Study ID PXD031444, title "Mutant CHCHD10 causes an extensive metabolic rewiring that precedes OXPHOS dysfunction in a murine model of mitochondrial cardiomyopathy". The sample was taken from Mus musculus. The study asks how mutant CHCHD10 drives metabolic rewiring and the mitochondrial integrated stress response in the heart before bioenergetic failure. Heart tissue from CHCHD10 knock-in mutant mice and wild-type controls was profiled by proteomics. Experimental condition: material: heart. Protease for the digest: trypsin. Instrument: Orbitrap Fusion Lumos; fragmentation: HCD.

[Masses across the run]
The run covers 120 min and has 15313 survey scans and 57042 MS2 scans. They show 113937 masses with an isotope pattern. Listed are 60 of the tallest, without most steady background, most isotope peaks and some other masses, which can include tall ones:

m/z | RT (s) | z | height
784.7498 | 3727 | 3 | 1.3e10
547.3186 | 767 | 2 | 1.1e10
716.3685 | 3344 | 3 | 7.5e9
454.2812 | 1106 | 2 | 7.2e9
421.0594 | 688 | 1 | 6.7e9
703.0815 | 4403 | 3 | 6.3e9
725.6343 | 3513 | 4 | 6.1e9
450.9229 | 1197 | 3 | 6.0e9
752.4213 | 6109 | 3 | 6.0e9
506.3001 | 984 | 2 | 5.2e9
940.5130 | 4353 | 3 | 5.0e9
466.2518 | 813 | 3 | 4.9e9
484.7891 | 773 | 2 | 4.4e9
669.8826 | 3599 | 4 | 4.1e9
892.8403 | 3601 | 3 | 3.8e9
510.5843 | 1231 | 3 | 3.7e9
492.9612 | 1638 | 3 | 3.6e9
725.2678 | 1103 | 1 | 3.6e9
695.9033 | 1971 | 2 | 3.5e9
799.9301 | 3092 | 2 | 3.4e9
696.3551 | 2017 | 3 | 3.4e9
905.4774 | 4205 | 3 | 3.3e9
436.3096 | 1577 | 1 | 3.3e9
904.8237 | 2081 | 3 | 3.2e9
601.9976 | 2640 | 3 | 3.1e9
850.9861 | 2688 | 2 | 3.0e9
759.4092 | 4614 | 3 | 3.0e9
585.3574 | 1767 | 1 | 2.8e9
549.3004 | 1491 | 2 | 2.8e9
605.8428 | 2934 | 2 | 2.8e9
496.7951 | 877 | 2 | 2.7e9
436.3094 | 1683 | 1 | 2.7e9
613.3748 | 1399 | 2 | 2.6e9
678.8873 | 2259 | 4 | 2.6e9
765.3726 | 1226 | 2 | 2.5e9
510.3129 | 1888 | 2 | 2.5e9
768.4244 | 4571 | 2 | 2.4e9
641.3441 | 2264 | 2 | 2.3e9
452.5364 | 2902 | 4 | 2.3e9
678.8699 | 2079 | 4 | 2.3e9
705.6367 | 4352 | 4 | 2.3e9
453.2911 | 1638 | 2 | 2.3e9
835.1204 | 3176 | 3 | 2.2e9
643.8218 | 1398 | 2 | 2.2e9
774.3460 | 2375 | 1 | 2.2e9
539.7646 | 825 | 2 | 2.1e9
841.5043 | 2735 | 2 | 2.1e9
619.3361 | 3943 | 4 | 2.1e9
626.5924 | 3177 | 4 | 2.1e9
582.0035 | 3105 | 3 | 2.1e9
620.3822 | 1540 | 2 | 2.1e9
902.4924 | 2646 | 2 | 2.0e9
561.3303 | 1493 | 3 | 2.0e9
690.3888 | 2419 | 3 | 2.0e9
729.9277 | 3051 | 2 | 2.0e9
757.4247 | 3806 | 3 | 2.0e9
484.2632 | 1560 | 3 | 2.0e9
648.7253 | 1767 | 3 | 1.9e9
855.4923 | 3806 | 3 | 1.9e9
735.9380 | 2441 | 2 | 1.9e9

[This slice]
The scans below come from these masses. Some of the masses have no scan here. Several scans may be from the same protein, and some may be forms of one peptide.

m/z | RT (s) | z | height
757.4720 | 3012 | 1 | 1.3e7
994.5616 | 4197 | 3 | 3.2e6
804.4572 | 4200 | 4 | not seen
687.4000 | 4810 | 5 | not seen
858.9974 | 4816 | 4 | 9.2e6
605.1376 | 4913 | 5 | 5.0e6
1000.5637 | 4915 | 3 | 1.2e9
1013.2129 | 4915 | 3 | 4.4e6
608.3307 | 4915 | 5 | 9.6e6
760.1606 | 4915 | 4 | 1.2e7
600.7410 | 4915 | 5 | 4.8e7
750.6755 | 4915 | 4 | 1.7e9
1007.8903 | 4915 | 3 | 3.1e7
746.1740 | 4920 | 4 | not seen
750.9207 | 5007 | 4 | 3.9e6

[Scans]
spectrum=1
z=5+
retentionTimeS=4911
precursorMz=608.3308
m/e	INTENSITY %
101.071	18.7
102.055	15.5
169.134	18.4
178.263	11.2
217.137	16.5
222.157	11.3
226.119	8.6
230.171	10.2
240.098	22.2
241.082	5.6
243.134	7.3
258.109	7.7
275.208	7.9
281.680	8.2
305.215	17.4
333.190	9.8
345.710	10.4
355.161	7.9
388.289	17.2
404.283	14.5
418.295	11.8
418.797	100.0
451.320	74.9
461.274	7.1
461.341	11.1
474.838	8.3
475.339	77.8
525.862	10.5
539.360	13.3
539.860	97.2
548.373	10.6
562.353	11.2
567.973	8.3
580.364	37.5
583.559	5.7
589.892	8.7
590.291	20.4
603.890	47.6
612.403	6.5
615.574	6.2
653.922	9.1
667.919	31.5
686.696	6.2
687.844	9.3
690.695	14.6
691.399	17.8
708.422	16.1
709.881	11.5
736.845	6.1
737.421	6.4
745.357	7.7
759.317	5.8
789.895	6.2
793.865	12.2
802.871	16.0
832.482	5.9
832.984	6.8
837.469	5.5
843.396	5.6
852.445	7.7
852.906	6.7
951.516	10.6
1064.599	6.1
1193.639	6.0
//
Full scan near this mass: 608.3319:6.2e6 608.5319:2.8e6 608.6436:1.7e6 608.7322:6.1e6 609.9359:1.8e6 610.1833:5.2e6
Best candidate: [TMTpro]-VK[TMTpro]LEQQVDDLEGSLEQEK[TMTpro] with a calcium ion in place of two protons (+37.947 Da) (unlocalised) - highly likely
What each peak is:
m/z 451.32: y1
m/z 580.36: y2
m/z 708.42: y3
m/z 837.47: y4
m/z 687.84: y9++
m/z 745.36: y10++
m/z 802.87: y11++
m/z 404.28: b1
m/z 418.80: b2++
m/z 475.34: b3++
m/z 539.86: b4++
m/z 603.89: b5++
m/z 667.92: b6++
m/z 832.48: b9++
m/z 562.35: y2-H2O
m/z 281.68: y2-H2O++
m/z 691.40: y3-NH3
m/z 345.71: y3-H2O++
m/z 736.85: y10-NH3++
m/z 793.87: y11-H2O++
m/z 843.40: y12-H2O++
m/z 240.10: EQ-H2O internal
m/z 243.13: LE internal
m/z 258.11: EQ internal
m/z 101.07: immonium Q
m/z 102.06: immonium E
m/z 305.22: cleaved tag
m/z 832.98: b9++ isotope

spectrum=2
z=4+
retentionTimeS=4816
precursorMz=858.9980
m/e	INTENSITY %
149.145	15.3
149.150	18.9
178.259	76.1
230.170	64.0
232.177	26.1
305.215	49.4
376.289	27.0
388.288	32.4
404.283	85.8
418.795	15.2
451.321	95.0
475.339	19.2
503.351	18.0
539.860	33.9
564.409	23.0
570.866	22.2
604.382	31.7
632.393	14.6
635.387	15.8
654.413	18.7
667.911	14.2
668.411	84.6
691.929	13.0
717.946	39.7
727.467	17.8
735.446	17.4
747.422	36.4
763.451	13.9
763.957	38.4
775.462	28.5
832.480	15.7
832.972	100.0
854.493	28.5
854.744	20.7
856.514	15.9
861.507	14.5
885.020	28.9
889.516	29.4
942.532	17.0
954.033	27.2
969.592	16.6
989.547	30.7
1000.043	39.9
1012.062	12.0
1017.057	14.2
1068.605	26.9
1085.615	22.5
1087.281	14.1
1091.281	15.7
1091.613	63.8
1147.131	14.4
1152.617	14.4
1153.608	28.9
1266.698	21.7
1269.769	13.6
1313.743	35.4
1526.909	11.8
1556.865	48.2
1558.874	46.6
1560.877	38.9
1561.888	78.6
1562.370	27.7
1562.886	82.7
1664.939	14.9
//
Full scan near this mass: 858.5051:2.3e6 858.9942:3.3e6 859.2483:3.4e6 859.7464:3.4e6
Compared with scan 1, the neutral mass is about 395.35 Da heavier. Shared peaks include that scan's b1, b2++, b3++, b4++ and y1.
Best candidate: [TMTpro]-VK[TMTpro]LEQ[Deamidated]QVDDLEGSLEQEK[TMTpro]K[TMTpro] - highly likely
What each peak is:
m/z 451.32: y1
m/z 570.87: y4++
m/z 1269.77: y5
m/z 635.39: y5++
m/z 691.93: y6++
m/z 735.45: y7++
m/z 1526.91: y8
m/z 763.96: y8++
m/z 885.02: y10++
m/z 942.53: y11++
m/z 1000.04: y12++
m/z 404.28: b1
m/z 418.80: b2++
m/z 475.34: b3++
m/z 539.86: b4++
m/z 604.38: b5++
m/z 668.41: b6++
m/z 717.95: b7++
m/z 775.46: b8++
m/z 1664.94: b9
m/z 832.97: b9++
m/z 889.52: b10++
m/z 954.03: b11++
m/z 1147.13: b15++
m/z 1017.06: b13-H2O++
m/z 376.29: a1
m/z 854.49: parent-H2O++++
m/z 854.74: parent-NH3++++
m/z 305.22: cleaved tag

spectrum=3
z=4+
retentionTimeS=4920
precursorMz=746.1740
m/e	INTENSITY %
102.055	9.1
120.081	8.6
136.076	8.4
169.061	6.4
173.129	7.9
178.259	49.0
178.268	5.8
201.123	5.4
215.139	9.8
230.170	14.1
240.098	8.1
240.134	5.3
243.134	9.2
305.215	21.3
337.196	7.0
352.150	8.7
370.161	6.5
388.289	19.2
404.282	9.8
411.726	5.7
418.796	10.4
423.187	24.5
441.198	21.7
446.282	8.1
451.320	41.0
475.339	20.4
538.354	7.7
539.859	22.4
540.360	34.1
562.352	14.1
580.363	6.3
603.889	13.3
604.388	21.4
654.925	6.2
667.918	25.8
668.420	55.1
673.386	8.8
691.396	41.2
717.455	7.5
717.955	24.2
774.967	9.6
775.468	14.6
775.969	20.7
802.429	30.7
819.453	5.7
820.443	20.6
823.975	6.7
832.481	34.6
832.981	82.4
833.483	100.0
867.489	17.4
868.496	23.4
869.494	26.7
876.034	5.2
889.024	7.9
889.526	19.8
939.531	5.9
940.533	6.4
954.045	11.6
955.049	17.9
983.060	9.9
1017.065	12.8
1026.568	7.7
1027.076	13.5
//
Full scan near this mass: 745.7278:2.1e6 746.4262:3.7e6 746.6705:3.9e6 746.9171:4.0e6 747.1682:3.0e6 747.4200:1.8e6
Best candidate: [TMTpro]-VK[TMTpro]LEQQVDDLEGSLE[Dehydrated]QEK[TMTpro] - less likely / [TMTpro]-VK[TMTpro]LEQQVDDLEGSLEQE[Dehydrated]K[TMTpro] - less likely / [TMTpro]-VK[TMTpro]LEQQVDDLEGS[Dehydrated]LEQEK[TMTpro] - less likely / [TMTpro]-VK[TMTpro]LEQQVDDLE[Dehydrated]GSLEQEK[TMTpro] - less likely
What each peak is (top candidate):
m/z 451.32: y1
m/z 580.36: y2
m/z 819.45: y4
m/z 404.28: b1
m/z 418.80: b2++
m/z 475.34: b3++
m/z 539.86: b4++
m/z 603.89: b5++
m/z 667.92: b6++
m/z 717.46: b7++
m/z 774.97: b8++
m/z 832.48: b9++
m/z 889.02: b10++
m/z 562.35: y2-H2O
m/z 691.40: y3-NH3
m/z 802.43: y4-NH3
m/z 1017.07: b13-NH3++
m/z 102.06: immonium E
m/z 305.22: cleaved tag
m/z 775.47: b8++ isotope
m/z 775.97: b8++ 2nd isotope

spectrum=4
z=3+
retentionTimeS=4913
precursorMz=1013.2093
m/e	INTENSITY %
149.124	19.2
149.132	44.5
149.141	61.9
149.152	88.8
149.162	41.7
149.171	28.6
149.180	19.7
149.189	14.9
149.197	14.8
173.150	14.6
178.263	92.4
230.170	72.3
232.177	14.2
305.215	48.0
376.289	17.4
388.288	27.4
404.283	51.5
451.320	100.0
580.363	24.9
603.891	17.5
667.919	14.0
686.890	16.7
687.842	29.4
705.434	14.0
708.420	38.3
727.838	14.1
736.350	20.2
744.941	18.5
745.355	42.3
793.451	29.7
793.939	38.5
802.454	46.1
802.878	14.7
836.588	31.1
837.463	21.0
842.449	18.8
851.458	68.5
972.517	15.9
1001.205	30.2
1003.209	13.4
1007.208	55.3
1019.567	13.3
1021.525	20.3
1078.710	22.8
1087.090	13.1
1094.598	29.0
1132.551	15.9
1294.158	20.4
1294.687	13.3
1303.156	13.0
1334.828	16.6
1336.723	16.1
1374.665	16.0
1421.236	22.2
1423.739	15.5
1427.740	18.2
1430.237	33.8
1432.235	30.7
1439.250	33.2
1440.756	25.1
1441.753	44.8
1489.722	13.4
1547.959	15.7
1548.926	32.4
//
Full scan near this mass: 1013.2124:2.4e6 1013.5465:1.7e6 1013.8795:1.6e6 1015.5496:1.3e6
The same neutral mass as scan 1, at another charge and at about the same time. A modification may sit on another residue here, which would move the fragments between the two sites. Recurring here: scan 1's b1, b5++, b6++, y1, y2, y3, y4 and y10++.
Best candidate: [TMTpro]-VK[TMTpro]LEQQVDDLEGSLEQEK[TMTpro] + a calcium ion in place of two protons (+37.947 Da) (site open) - highly likely
What each peak is:
m/z 451.32: y1
m/z 580.36: y2
m/z 708.42: y3
m/z 837.46: y4
m/z 1094.60: y7
m/z 1336.72: y9
m/z 745.36: y10++
m/z 404.28: b1
m/z 836.59: b2
m/z 1078.71: b4
m/z 603.89: b5++
m/z 1334.83: b6
m/z 667.92: b6++
m/z 1548.93: b8
m/z 851.46: b9++
m/z 972.52: b11++
m/z 1294.16: b17++
m/z 1019.57: y6-H2O
m/z 736.35: y10-H2O++
m/z 842.45: b9-H2O++
m/z 376.29: a1
m/z 1007.21: parent-H2O+++
m/z 305.22: cleaved tag

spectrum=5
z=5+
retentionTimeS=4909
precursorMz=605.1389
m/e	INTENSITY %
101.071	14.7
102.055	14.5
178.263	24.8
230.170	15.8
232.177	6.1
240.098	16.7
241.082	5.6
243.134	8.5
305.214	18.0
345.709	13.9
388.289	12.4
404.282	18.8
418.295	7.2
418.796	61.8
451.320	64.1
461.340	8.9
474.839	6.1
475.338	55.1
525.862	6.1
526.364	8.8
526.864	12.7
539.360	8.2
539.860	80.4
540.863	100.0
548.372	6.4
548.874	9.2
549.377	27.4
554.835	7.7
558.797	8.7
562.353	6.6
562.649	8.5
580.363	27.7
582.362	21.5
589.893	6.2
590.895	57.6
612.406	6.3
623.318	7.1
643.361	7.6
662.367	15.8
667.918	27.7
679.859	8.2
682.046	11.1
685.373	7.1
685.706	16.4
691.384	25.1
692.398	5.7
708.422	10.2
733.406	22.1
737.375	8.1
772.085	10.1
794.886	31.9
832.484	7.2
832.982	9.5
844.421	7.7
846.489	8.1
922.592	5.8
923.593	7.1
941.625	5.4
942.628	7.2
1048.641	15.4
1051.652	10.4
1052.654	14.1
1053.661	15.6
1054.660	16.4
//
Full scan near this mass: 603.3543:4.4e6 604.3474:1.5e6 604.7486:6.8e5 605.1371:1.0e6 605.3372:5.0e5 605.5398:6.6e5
Relative to scan 4, the neutral mass is about 15.95 Da lighter. Recurring here: that scan's b1, b6++, y1, y2 and y3. Moved by the same mass, divided by the ion's charge: that scan's y10++ to 737.38.
Best candidate: [TMTpro]-VK[TMTpro]LEQQVDDLEGSLEQEK[TMTpro] with a sodium ion in place of a proton (+21.982 Da) (unlocalised) - highly likely
What each peak is:
m/z 451.32: y1
m/z 580.36: y2
m/z 708.42: y3
m/z 623.32: y8++
m/z 679.86: y9++
m/z 737.38: y10++
m/z 794.89: y11++
m/z 844.42: y12++
m/z 404.28: b1
m/z 418.80: b2++
m/z 475.34: b3++
m/z 539.86: b4++
m/z 667.92: b6++
m/z 832.48: b9++
m/z 562.35: y2-H2O
m/z 345.71: y3-H2O++
m/z 243.13: LE internal
m/z 101.07: immonium Q
m/z 102.06: immonium E
m/z 305.21: cleaved tag
m/z 832.98: b9++ isotope

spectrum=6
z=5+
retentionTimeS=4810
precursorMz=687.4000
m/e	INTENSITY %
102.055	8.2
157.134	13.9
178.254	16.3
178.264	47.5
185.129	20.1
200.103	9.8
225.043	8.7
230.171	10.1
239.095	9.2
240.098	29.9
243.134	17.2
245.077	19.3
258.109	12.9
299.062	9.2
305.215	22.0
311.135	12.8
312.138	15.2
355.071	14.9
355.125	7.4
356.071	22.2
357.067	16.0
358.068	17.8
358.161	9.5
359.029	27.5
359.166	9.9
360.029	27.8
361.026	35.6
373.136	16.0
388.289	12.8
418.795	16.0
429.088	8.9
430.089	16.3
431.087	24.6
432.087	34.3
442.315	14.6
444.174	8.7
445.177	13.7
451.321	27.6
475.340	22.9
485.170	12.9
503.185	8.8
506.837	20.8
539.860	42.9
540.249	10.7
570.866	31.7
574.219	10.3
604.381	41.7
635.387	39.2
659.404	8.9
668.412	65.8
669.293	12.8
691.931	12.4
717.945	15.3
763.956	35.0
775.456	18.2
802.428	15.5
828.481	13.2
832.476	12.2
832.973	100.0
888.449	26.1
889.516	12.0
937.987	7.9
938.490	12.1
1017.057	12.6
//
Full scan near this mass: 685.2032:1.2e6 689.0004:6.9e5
The same neutral mass as scan 2, in a different charge state and at about the same time. The peaks in common include that scan's b8++, b9++, b10++, y1, y4++, y5++, y6++ and y8++.
Best candidate: [TMTpro]-VK[TMTpro]LEQ[Deamidated]QVDDLEGSLEQEK[TMTpro]K[TMTpro] - highly likely / [TMTpro]-VK[TMTpro]LEQQ[Deamidated]VDDLEGSLEQEK[TMTpro]K[TMTpro] - less likely
What each peak is (top candidate):
m/z 451.32: y1
m/z 442.32: y2++
m/z 506.84: y3++
m/z 570.87: y4++
m/z 635.39: y5++
m/z 691.93: y6++
m/z 763.96: y8++
m/z 828.48: y9++
m/z 418.80: b2++
m/z 475.34: b3++
m/z 539.86: b4++
m/z 604.38: b5++
m/z 668.41: b6++
m/z 717.95: b7++
m/z 775.46: b8++
m/z 832.97: b9++
m/z 889.52: b10++
m/z 659.40: b6-H2O++
m/z 1017.06: b13-H2O++
m/z 243.13: LE internal
m/z 258.11: Q[Deamidated]Q internal
m/z 358.16: DLE internal
m/z 102.06: immonium E
m/z 305.22: cleaved tag

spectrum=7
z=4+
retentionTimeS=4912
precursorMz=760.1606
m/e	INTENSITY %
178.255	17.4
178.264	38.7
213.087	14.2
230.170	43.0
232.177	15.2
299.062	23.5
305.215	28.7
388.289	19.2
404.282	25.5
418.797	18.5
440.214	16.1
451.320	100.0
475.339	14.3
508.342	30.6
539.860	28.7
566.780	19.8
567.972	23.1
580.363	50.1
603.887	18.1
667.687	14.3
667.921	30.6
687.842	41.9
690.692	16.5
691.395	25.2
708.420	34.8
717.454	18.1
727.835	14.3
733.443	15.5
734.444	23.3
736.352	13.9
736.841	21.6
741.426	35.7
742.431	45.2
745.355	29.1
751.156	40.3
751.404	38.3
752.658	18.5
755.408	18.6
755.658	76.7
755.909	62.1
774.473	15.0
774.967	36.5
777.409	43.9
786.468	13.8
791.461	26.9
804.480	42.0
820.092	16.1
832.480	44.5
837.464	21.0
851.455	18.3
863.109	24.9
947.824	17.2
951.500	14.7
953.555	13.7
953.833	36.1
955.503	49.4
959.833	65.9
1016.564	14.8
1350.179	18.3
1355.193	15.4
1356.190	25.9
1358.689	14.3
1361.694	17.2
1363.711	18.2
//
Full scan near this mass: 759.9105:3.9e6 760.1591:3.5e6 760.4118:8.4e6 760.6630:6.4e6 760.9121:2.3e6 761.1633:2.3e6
Same neutral mass as scan 1, at another charge and at about the same time. A modification may sit on another residue here, which would move the fragments between the two sites. Recurring here: that scan's b5++, b6++, b9++, y1, y2, y3, y9++ and y10++.
Best candidate: [TMTpro]-VK[TMTpro]LEQQVDDLEGSLEQEK[TMTpro], carrying a calcium ion in place of two protons (+37.947 Da) at an undetermined site - highly likely
What each peak is:
m/z 451.32: y1
m/z 580.36: y2
m/z 708.42: y3
m/z 566.78: y7++
m/z 687.84: y9++
m/z 745.36: y10++
m/z 404.28: b1
m/z 418.80: b2++
m/z 475.34: b3++
m/z 539.86: b4++
m/z 603.89: b5++
m/z 667.92: b6++
m/z 717.45: b7++
m/z 774.97: b8++
m/z 832.48: b9++
m/z 691.40: y3-NH3
m/z 736.35: y10-H2O++
m/z 736.84: y10-NH3++
m/z 1016.56: b13-H2O++
m/z 755.66: parent-H2O++++
m/z 755.91: parent-NH3++++
m/z 305.22: cleaved tag

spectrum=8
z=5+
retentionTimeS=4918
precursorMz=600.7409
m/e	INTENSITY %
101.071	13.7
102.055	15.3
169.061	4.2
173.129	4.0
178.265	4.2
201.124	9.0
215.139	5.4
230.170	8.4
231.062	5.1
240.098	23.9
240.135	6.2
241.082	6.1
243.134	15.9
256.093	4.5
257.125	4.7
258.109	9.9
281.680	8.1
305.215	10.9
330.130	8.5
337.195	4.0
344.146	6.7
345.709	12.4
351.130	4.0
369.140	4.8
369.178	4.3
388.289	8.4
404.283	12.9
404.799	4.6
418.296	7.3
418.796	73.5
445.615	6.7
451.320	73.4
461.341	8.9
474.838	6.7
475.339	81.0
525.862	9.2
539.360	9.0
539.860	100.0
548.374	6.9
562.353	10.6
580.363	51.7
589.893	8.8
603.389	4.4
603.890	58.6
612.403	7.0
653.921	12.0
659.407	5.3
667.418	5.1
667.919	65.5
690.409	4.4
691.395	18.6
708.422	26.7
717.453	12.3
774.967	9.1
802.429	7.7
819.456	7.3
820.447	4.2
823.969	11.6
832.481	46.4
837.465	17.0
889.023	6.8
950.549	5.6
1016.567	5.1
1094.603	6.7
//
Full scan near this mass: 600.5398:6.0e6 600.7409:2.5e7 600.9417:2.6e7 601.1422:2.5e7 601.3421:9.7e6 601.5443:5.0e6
Relative to scan 5, the neutral mass is about 21.99 Da lighter. Shared peaks include scan 5's b2++, b3++, b4++, b6++, b9++, y1, y2 and y3.
Best candidate: [TMTpro]-VK[TMTpro]LEQQVDDLEGSLEQEK[TMTpro] - almost certain
What each peak is:
m/z 451.32: y1
m/z 580.36: y2
m/z 708.42: y3
m/z 837.47: y4
m/z 950.55: y5
m/z 1094.60: y7
m/z 404.28: b1
m/z 418.80: b2++
m/z 475.34: b3++
m/z 539.86: b4++
m/z 603.89: b5++
m/z 667.92: b6++
m/z 717.45: b7++
m/z 774.97: b8++
m/z 832.48: b9++
m/z 889.02: b10++
m/z 562.35: y2-H2O
m/z 281.68: y2-H2O++
m/z 690.41: y3-H2O
m/z 691.40: y3-NH3
m/z 345.71: y3-H2O++
m/z 819.46: y4-H2O
m/z 659.41: b6-NH3++
m/z 823.97: b9-NH3++
m/z 1016.57: b13-H2O++
m/z 173.13: SL-CO internal
m/z 201.12: SL internal
m/z 215.14: LE-CO internal
m/z 231.06: DD internal
m/z 240.10: EQ-H2O internal
m/z 243.13: LE internal
m/z 257.13: QQ internal
m/z 258.11: EQ internal
m/z 330.13: VDD internal
m/z 344.15: DDL internal
m/z 101.07: immonium Q
m/z 102.06: immonium E
m/z 305.22: cleaved tag

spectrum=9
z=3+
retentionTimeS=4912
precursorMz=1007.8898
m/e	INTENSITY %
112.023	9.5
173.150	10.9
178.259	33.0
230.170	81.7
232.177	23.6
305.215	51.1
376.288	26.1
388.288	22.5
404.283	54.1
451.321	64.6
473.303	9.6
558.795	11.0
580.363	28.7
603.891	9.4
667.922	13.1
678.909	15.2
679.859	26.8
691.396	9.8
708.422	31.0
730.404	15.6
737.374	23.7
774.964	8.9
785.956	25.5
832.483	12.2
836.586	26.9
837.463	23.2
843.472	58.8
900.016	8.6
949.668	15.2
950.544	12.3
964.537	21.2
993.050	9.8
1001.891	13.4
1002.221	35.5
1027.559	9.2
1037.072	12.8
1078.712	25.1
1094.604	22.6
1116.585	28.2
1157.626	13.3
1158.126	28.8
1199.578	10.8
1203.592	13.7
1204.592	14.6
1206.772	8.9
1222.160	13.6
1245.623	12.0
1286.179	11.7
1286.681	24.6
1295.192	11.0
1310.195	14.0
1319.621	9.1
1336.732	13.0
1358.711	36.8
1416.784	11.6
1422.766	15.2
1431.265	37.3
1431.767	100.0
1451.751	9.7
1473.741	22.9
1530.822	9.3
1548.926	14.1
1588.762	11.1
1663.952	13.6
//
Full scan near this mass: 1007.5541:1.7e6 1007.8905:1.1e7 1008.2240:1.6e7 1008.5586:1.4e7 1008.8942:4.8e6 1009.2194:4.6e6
Best candidate: none found

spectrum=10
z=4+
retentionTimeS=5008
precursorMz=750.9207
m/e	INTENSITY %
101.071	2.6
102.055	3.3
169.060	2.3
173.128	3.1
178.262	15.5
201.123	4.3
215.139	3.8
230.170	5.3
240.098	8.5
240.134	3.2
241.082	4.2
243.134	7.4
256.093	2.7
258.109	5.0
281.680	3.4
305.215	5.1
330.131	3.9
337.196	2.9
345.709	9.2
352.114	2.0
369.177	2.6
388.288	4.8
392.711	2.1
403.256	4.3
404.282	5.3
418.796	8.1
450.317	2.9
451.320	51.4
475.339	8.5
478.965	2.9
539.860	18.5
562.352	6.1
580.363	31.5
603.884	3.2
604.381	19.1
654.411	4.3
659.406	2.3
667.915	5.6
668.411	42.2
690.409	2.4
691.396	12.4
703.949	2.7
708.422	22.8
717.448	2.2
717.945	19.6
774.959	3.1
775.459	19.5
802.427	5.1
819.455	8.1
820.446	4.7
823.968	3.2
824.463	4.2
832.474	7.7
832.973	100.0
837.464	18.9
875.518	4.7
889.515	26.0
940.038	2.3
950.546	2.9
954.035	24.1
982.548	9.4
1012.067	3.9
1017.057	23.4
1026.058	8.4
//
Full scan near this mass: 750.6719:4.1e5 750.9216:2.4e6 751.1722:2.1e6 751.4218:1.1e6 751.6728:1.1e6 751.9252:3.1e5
Relative to scan 8, this peptide measures about 0.99 Da heavier. Shared peaks include that scan's b2++, b3++, b4++, y1, y2, y3, y4 and y5. Moved by the same mass, divided by the ion's charge: that scan's b5++ to 604.38, b6++ to 668.41, b7++ to 717.95, b8++ to 775.46, b9++ to 832.97.
Best candidate: [TMTpro]-VK[TMTpro]LEQ[Deamidated]QVDDLEGSLEQEK[TMTpro] - more likely than not / [TMTpro]-VK[TMTpro]LEQQ[Deamidated]VDDLEGSLEQEK[TMTpro] - less likely
What each peak is (top candidate):
m/z 451.32: y1
m/z 580.36: y2
m/z 708.42: y3
m/z 837.46: y4
m/z 950.55: y5
m/z 404.28: b1
m/z 418.80: b2++
m/z 475.34: b3++
m/z 539.86: b4++
m/z 604.38: b5++
m/z 668.41: b6++
m/z 717.95: b7++
m/z 775.46: b8++
m/z 832.97: b9++
m/z 889.52: b10++
m/z 954.04: b11++
m/z 982.55: b12++
m/z 1026.06: b13++
m/z 562.35: y2-H2O
m/z 281.68: y2-H2O++
m/z 690.41: y3-H2O
m/z 691.40: y3-NH3
m/z 345.71: y3-H2O++
m/z 819.46: y4-H2O
m/z 659.41: b6-H2O++
m/z 823.97: b9-H2O++
m/z 824.46: b9-NH3++
m/z 1017.06: b13-H2O++
m/z 173.13: SL-CO internal
m/z 201.12: SL internal
m/z 215.14: LE-CO internal
m/z 243.13: LE internal
m/z 258.11: Q[Deamidated]Q internal
m/z 330.13: VDD internal
m/z 101.07: immonium Q
m/z 102.06: immonium E
m/z 305.22: cleaved tag

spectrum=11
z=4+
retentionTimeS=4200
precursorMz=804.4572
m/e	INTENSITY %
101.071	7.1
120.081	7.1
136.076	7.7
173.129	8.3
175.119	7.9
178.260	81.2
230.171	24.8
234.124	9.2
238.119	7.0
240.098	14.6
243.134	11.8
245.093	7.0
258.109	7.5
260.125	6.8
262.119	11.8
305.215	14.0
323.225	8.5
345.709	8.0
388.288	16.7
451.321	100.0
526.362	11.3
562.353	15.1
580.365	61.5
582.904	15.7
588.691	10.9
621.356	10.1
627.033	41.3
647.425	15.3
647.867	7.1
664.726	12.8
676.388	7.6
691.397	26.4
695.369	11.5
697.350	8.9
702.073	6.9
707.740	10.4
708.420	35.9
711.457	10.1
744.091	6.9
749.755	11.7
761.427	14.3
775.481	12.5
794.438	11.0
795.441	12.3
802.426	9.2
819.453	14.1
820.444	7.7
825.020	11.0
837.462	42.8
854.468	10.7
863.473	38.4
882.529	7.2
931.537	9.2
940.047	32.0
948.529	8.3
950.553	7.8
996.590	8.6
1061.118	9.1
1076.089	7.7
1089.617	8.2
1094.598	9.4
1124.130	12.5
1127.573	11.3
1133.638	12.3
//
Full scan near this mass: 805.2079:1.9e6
Compared with scan 8, this peptide measures about 215.13 Da heavier. The peaks in common include scan 8's y1, y2, y3, y4, y5 and y7. Shifted by that mass, divided by the ion's charge: that scan's b2++ to 526.36 (b4++ here), b3++ to 582.90 (b5++ here), b4++ to 647.43 (b6++ here), b5++ to 711.46 (b7++ here), b6++ to 775.48 (b8++ here).
Best candidate: SK[TMTpro]VK[TMTpro]LEQQVDDLEGSLEQEK[TMTpro] - almost certain
What each peak is:
m/z 451.32: y1
m/z 580.37: y2
m/z 708.42: y3
m/z 837.46: y4
m/z 950.55: y5
m/z 1094.60: y7
m/z 526.36: b4++
m/z 582.90: b5++
m/z 647.43: b6++
m/z 711.46: b7++
m/z 775.48: b8++
m/z 825.02: b9++
m/z 882.53: b10++
m/z 588.69: b10+++
m/z 940.05: b11++
m/z 627.03: b11+++
m/z 996.59: b12++
m/z 664.73: b12+++
m/z 1061.12: b13++
m/z 707.74: b13+++
m/z 1089.62: b14++
m/z 562.35: y2-H2O
m/z 691.40: y3-NH3
m/z 345.71: y3-H2O++
m/z 819.45: y4-H2O
m/z 820.44: y4-NH3
m/z 931.54: b11-NH3++
m/z 1124.13: b15-H2O++
m/z 240.10: EQ-H2O internal
m/z 243.13: LE internal
m/z 258.11: EQ internal
m/z 101.07: immonium Q
m/z 305.22: cleaved tag

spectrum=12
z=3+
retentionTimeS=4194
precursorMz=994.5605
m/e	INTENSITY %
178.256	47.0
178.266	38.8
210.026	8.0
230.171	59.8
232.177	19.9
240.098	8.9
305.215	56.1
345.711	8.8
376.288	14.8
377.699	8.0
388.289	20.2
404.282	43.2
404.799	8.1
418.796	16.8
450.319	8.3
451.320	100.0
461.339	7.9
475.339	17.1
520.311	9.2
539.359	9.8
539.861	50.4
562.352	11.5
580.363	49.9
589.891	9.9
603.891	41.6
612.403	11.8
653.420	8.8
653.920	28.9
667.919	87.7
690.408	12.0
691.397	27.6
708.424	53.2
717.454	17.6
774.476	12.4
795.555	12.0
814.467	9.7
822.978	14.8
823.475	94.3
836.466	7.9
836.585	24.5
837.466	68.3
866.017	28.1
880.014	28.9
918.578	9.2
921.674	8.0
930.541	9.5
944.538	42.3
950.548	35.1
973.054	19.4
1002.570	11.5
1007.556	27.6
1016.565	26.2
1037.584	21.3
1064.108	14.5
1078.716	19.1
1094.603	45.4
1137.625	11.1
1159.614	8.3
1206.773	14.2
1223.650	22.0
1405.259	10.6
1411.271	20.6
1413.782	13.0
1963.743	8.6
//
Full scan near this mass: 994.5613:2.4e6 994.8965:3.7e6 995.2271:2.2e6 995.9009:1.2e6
Best candidate: [TMTpro]-VK[TMTpro]LEQQVD[Dehydrated]DLEGSLEQEK[TMTpro] - about even / [TMTpro]-VK[TMTpro]LEQQVDD[Dehydrated]LEGSLEQEK[TMTpro] - about even
What each peak is (top candidate):
m/z 451.32: y1
m/z 580.36: y2
m/z 708.42: y3
m/z 837.47: y4
m/z 950.55: y5
m/z 1037.58: y6
m/z 1094.60: y7
m/z 1223.65: y8
m/z 404.28: b1
m/z 836.59: b2
m/z 418.80: b2++
m/z 475.34: b3++
m/z 1078.72: b4
m/z 539.86: b4++
m/z 1206.77: b5
m/z 603.89: b5++
m/z 667.92: b6++
m/z 717.45: b7++
m/z 823.48: b9++
m/z 880.01: b10++
m/z 944.54: b11++
m/z 973.05: b12++
m/z 1016.57: b13++
m/z 1137.63: b15++
m/z 562.35: y2-H2O
m/z 690.41: y3-H2O
m/z 691.40: y3-NH3
m/z 345.71: y3-H2O++
m/z 814.47: b9-H2O++
m/z 1007.56: b13-H2O++
m/z 1064.11: b14-H2O++
m/z 376.29: a1
m/z 921.67: a3
m/z 305.22: cleaved tag

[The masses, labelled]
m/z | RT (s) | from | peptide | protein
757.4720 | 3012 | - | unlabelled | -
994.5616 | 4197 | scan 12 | [TMTpro]-VK[TMTpro]LEQQVD[Dehydrated]DLEGSLEQEK[TMTpro] (site uncertain) | Myh6 (or a close relative)
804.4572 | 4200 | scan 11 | SK[TMTpro]VK[TMTpro]LEQQVDDLEGSLEQEK[TMTpro] | Myh6
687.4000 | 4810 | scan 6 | [TMTpro]-VK[TMTpro]LEQ[Deamidated]QVDDLEGSLEQEK[TMTpro]K[TMTpro] (site uncertain) | Myh6 (or a close relative)
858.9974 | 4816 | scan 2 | [TMTpro]-VK[TMTpro]LEQ[Deamidated]QVDDLEGSLEQEK[TMTpro]K[TMTpro] | Myh6 (or a close relative)
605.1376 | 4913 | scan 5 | [TMTpro]-VK[TMTpro]LEQQVDDLEGSLEQEK[TMTpro] with a sodium ion in place of a proton (+21.982 Da); the site is not settled | Myh6 (or a close relative)
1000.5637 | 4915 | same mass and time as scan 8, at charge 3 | [TMTpro]-VK[TMTpro]LEQQVDDLEGSLEQEK[TMTpro] | Myh6 (or a close relative)
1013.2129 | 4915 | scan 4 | [TMTpro]-VK[TMTpro]LEQQVDDLEGSLEQEK[TMTpro] + a calcium ion in place of two protons (+37.947 Da) (site open) | Myh6 (or a close relative)
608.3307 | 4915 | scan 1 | [TMTpro]-VK[TMTpro]LEQQVDDLEGSLEQEK[TMTpro] with a calcium ion in place of two protons (+37.947 Da); the site is not settled | Myh6 (or a close relative)
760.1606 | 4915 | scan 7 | [TMTpro]-VK[TMTpro]LEQQVDDLEGSLEQEK[TMTpro] with a calcium ion in place of two protons (+37.947 Da); the site is not settled | Myh6 (or a close relative)
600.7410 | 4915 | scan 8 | [TMTpro]-VK[TMTpro]LEQQVDDLEGSLEQEK[TMTpro] | Myh6 (or a close relative)
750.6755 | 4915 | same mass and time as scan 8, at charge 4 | [TMTpro]-VK[TMTpro]LEQQVDDLEGSLEQEK[TMTpro] | Myh6 (or a close relative)
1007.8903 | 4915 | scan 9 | unlabelled | -
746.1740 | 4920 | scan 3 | [TMTpro]-VK[TMTpro]LEQQVDDLEGSLE[Dehydrated]QEK[TMTpro] (site uncertain) | Myh6 (or a close relative)
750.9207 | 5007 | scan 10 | [TMTpro]-VK[TMTpro]LEQ[Deamidated]QVDDLEGSLEQEK[TMTpro] (site uncertain) | Myh6 (or a close relative)

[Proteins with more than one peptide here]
- Scans 1, 2, 3, 4, 5, 6, 7, 8, 10, 11 and 12: 3 peptides of Myosin-6 (Myh6, Q02566). These scans cover residues 1025-1045 of its 1938 residues. 2 of the peptides could also come from a close relative.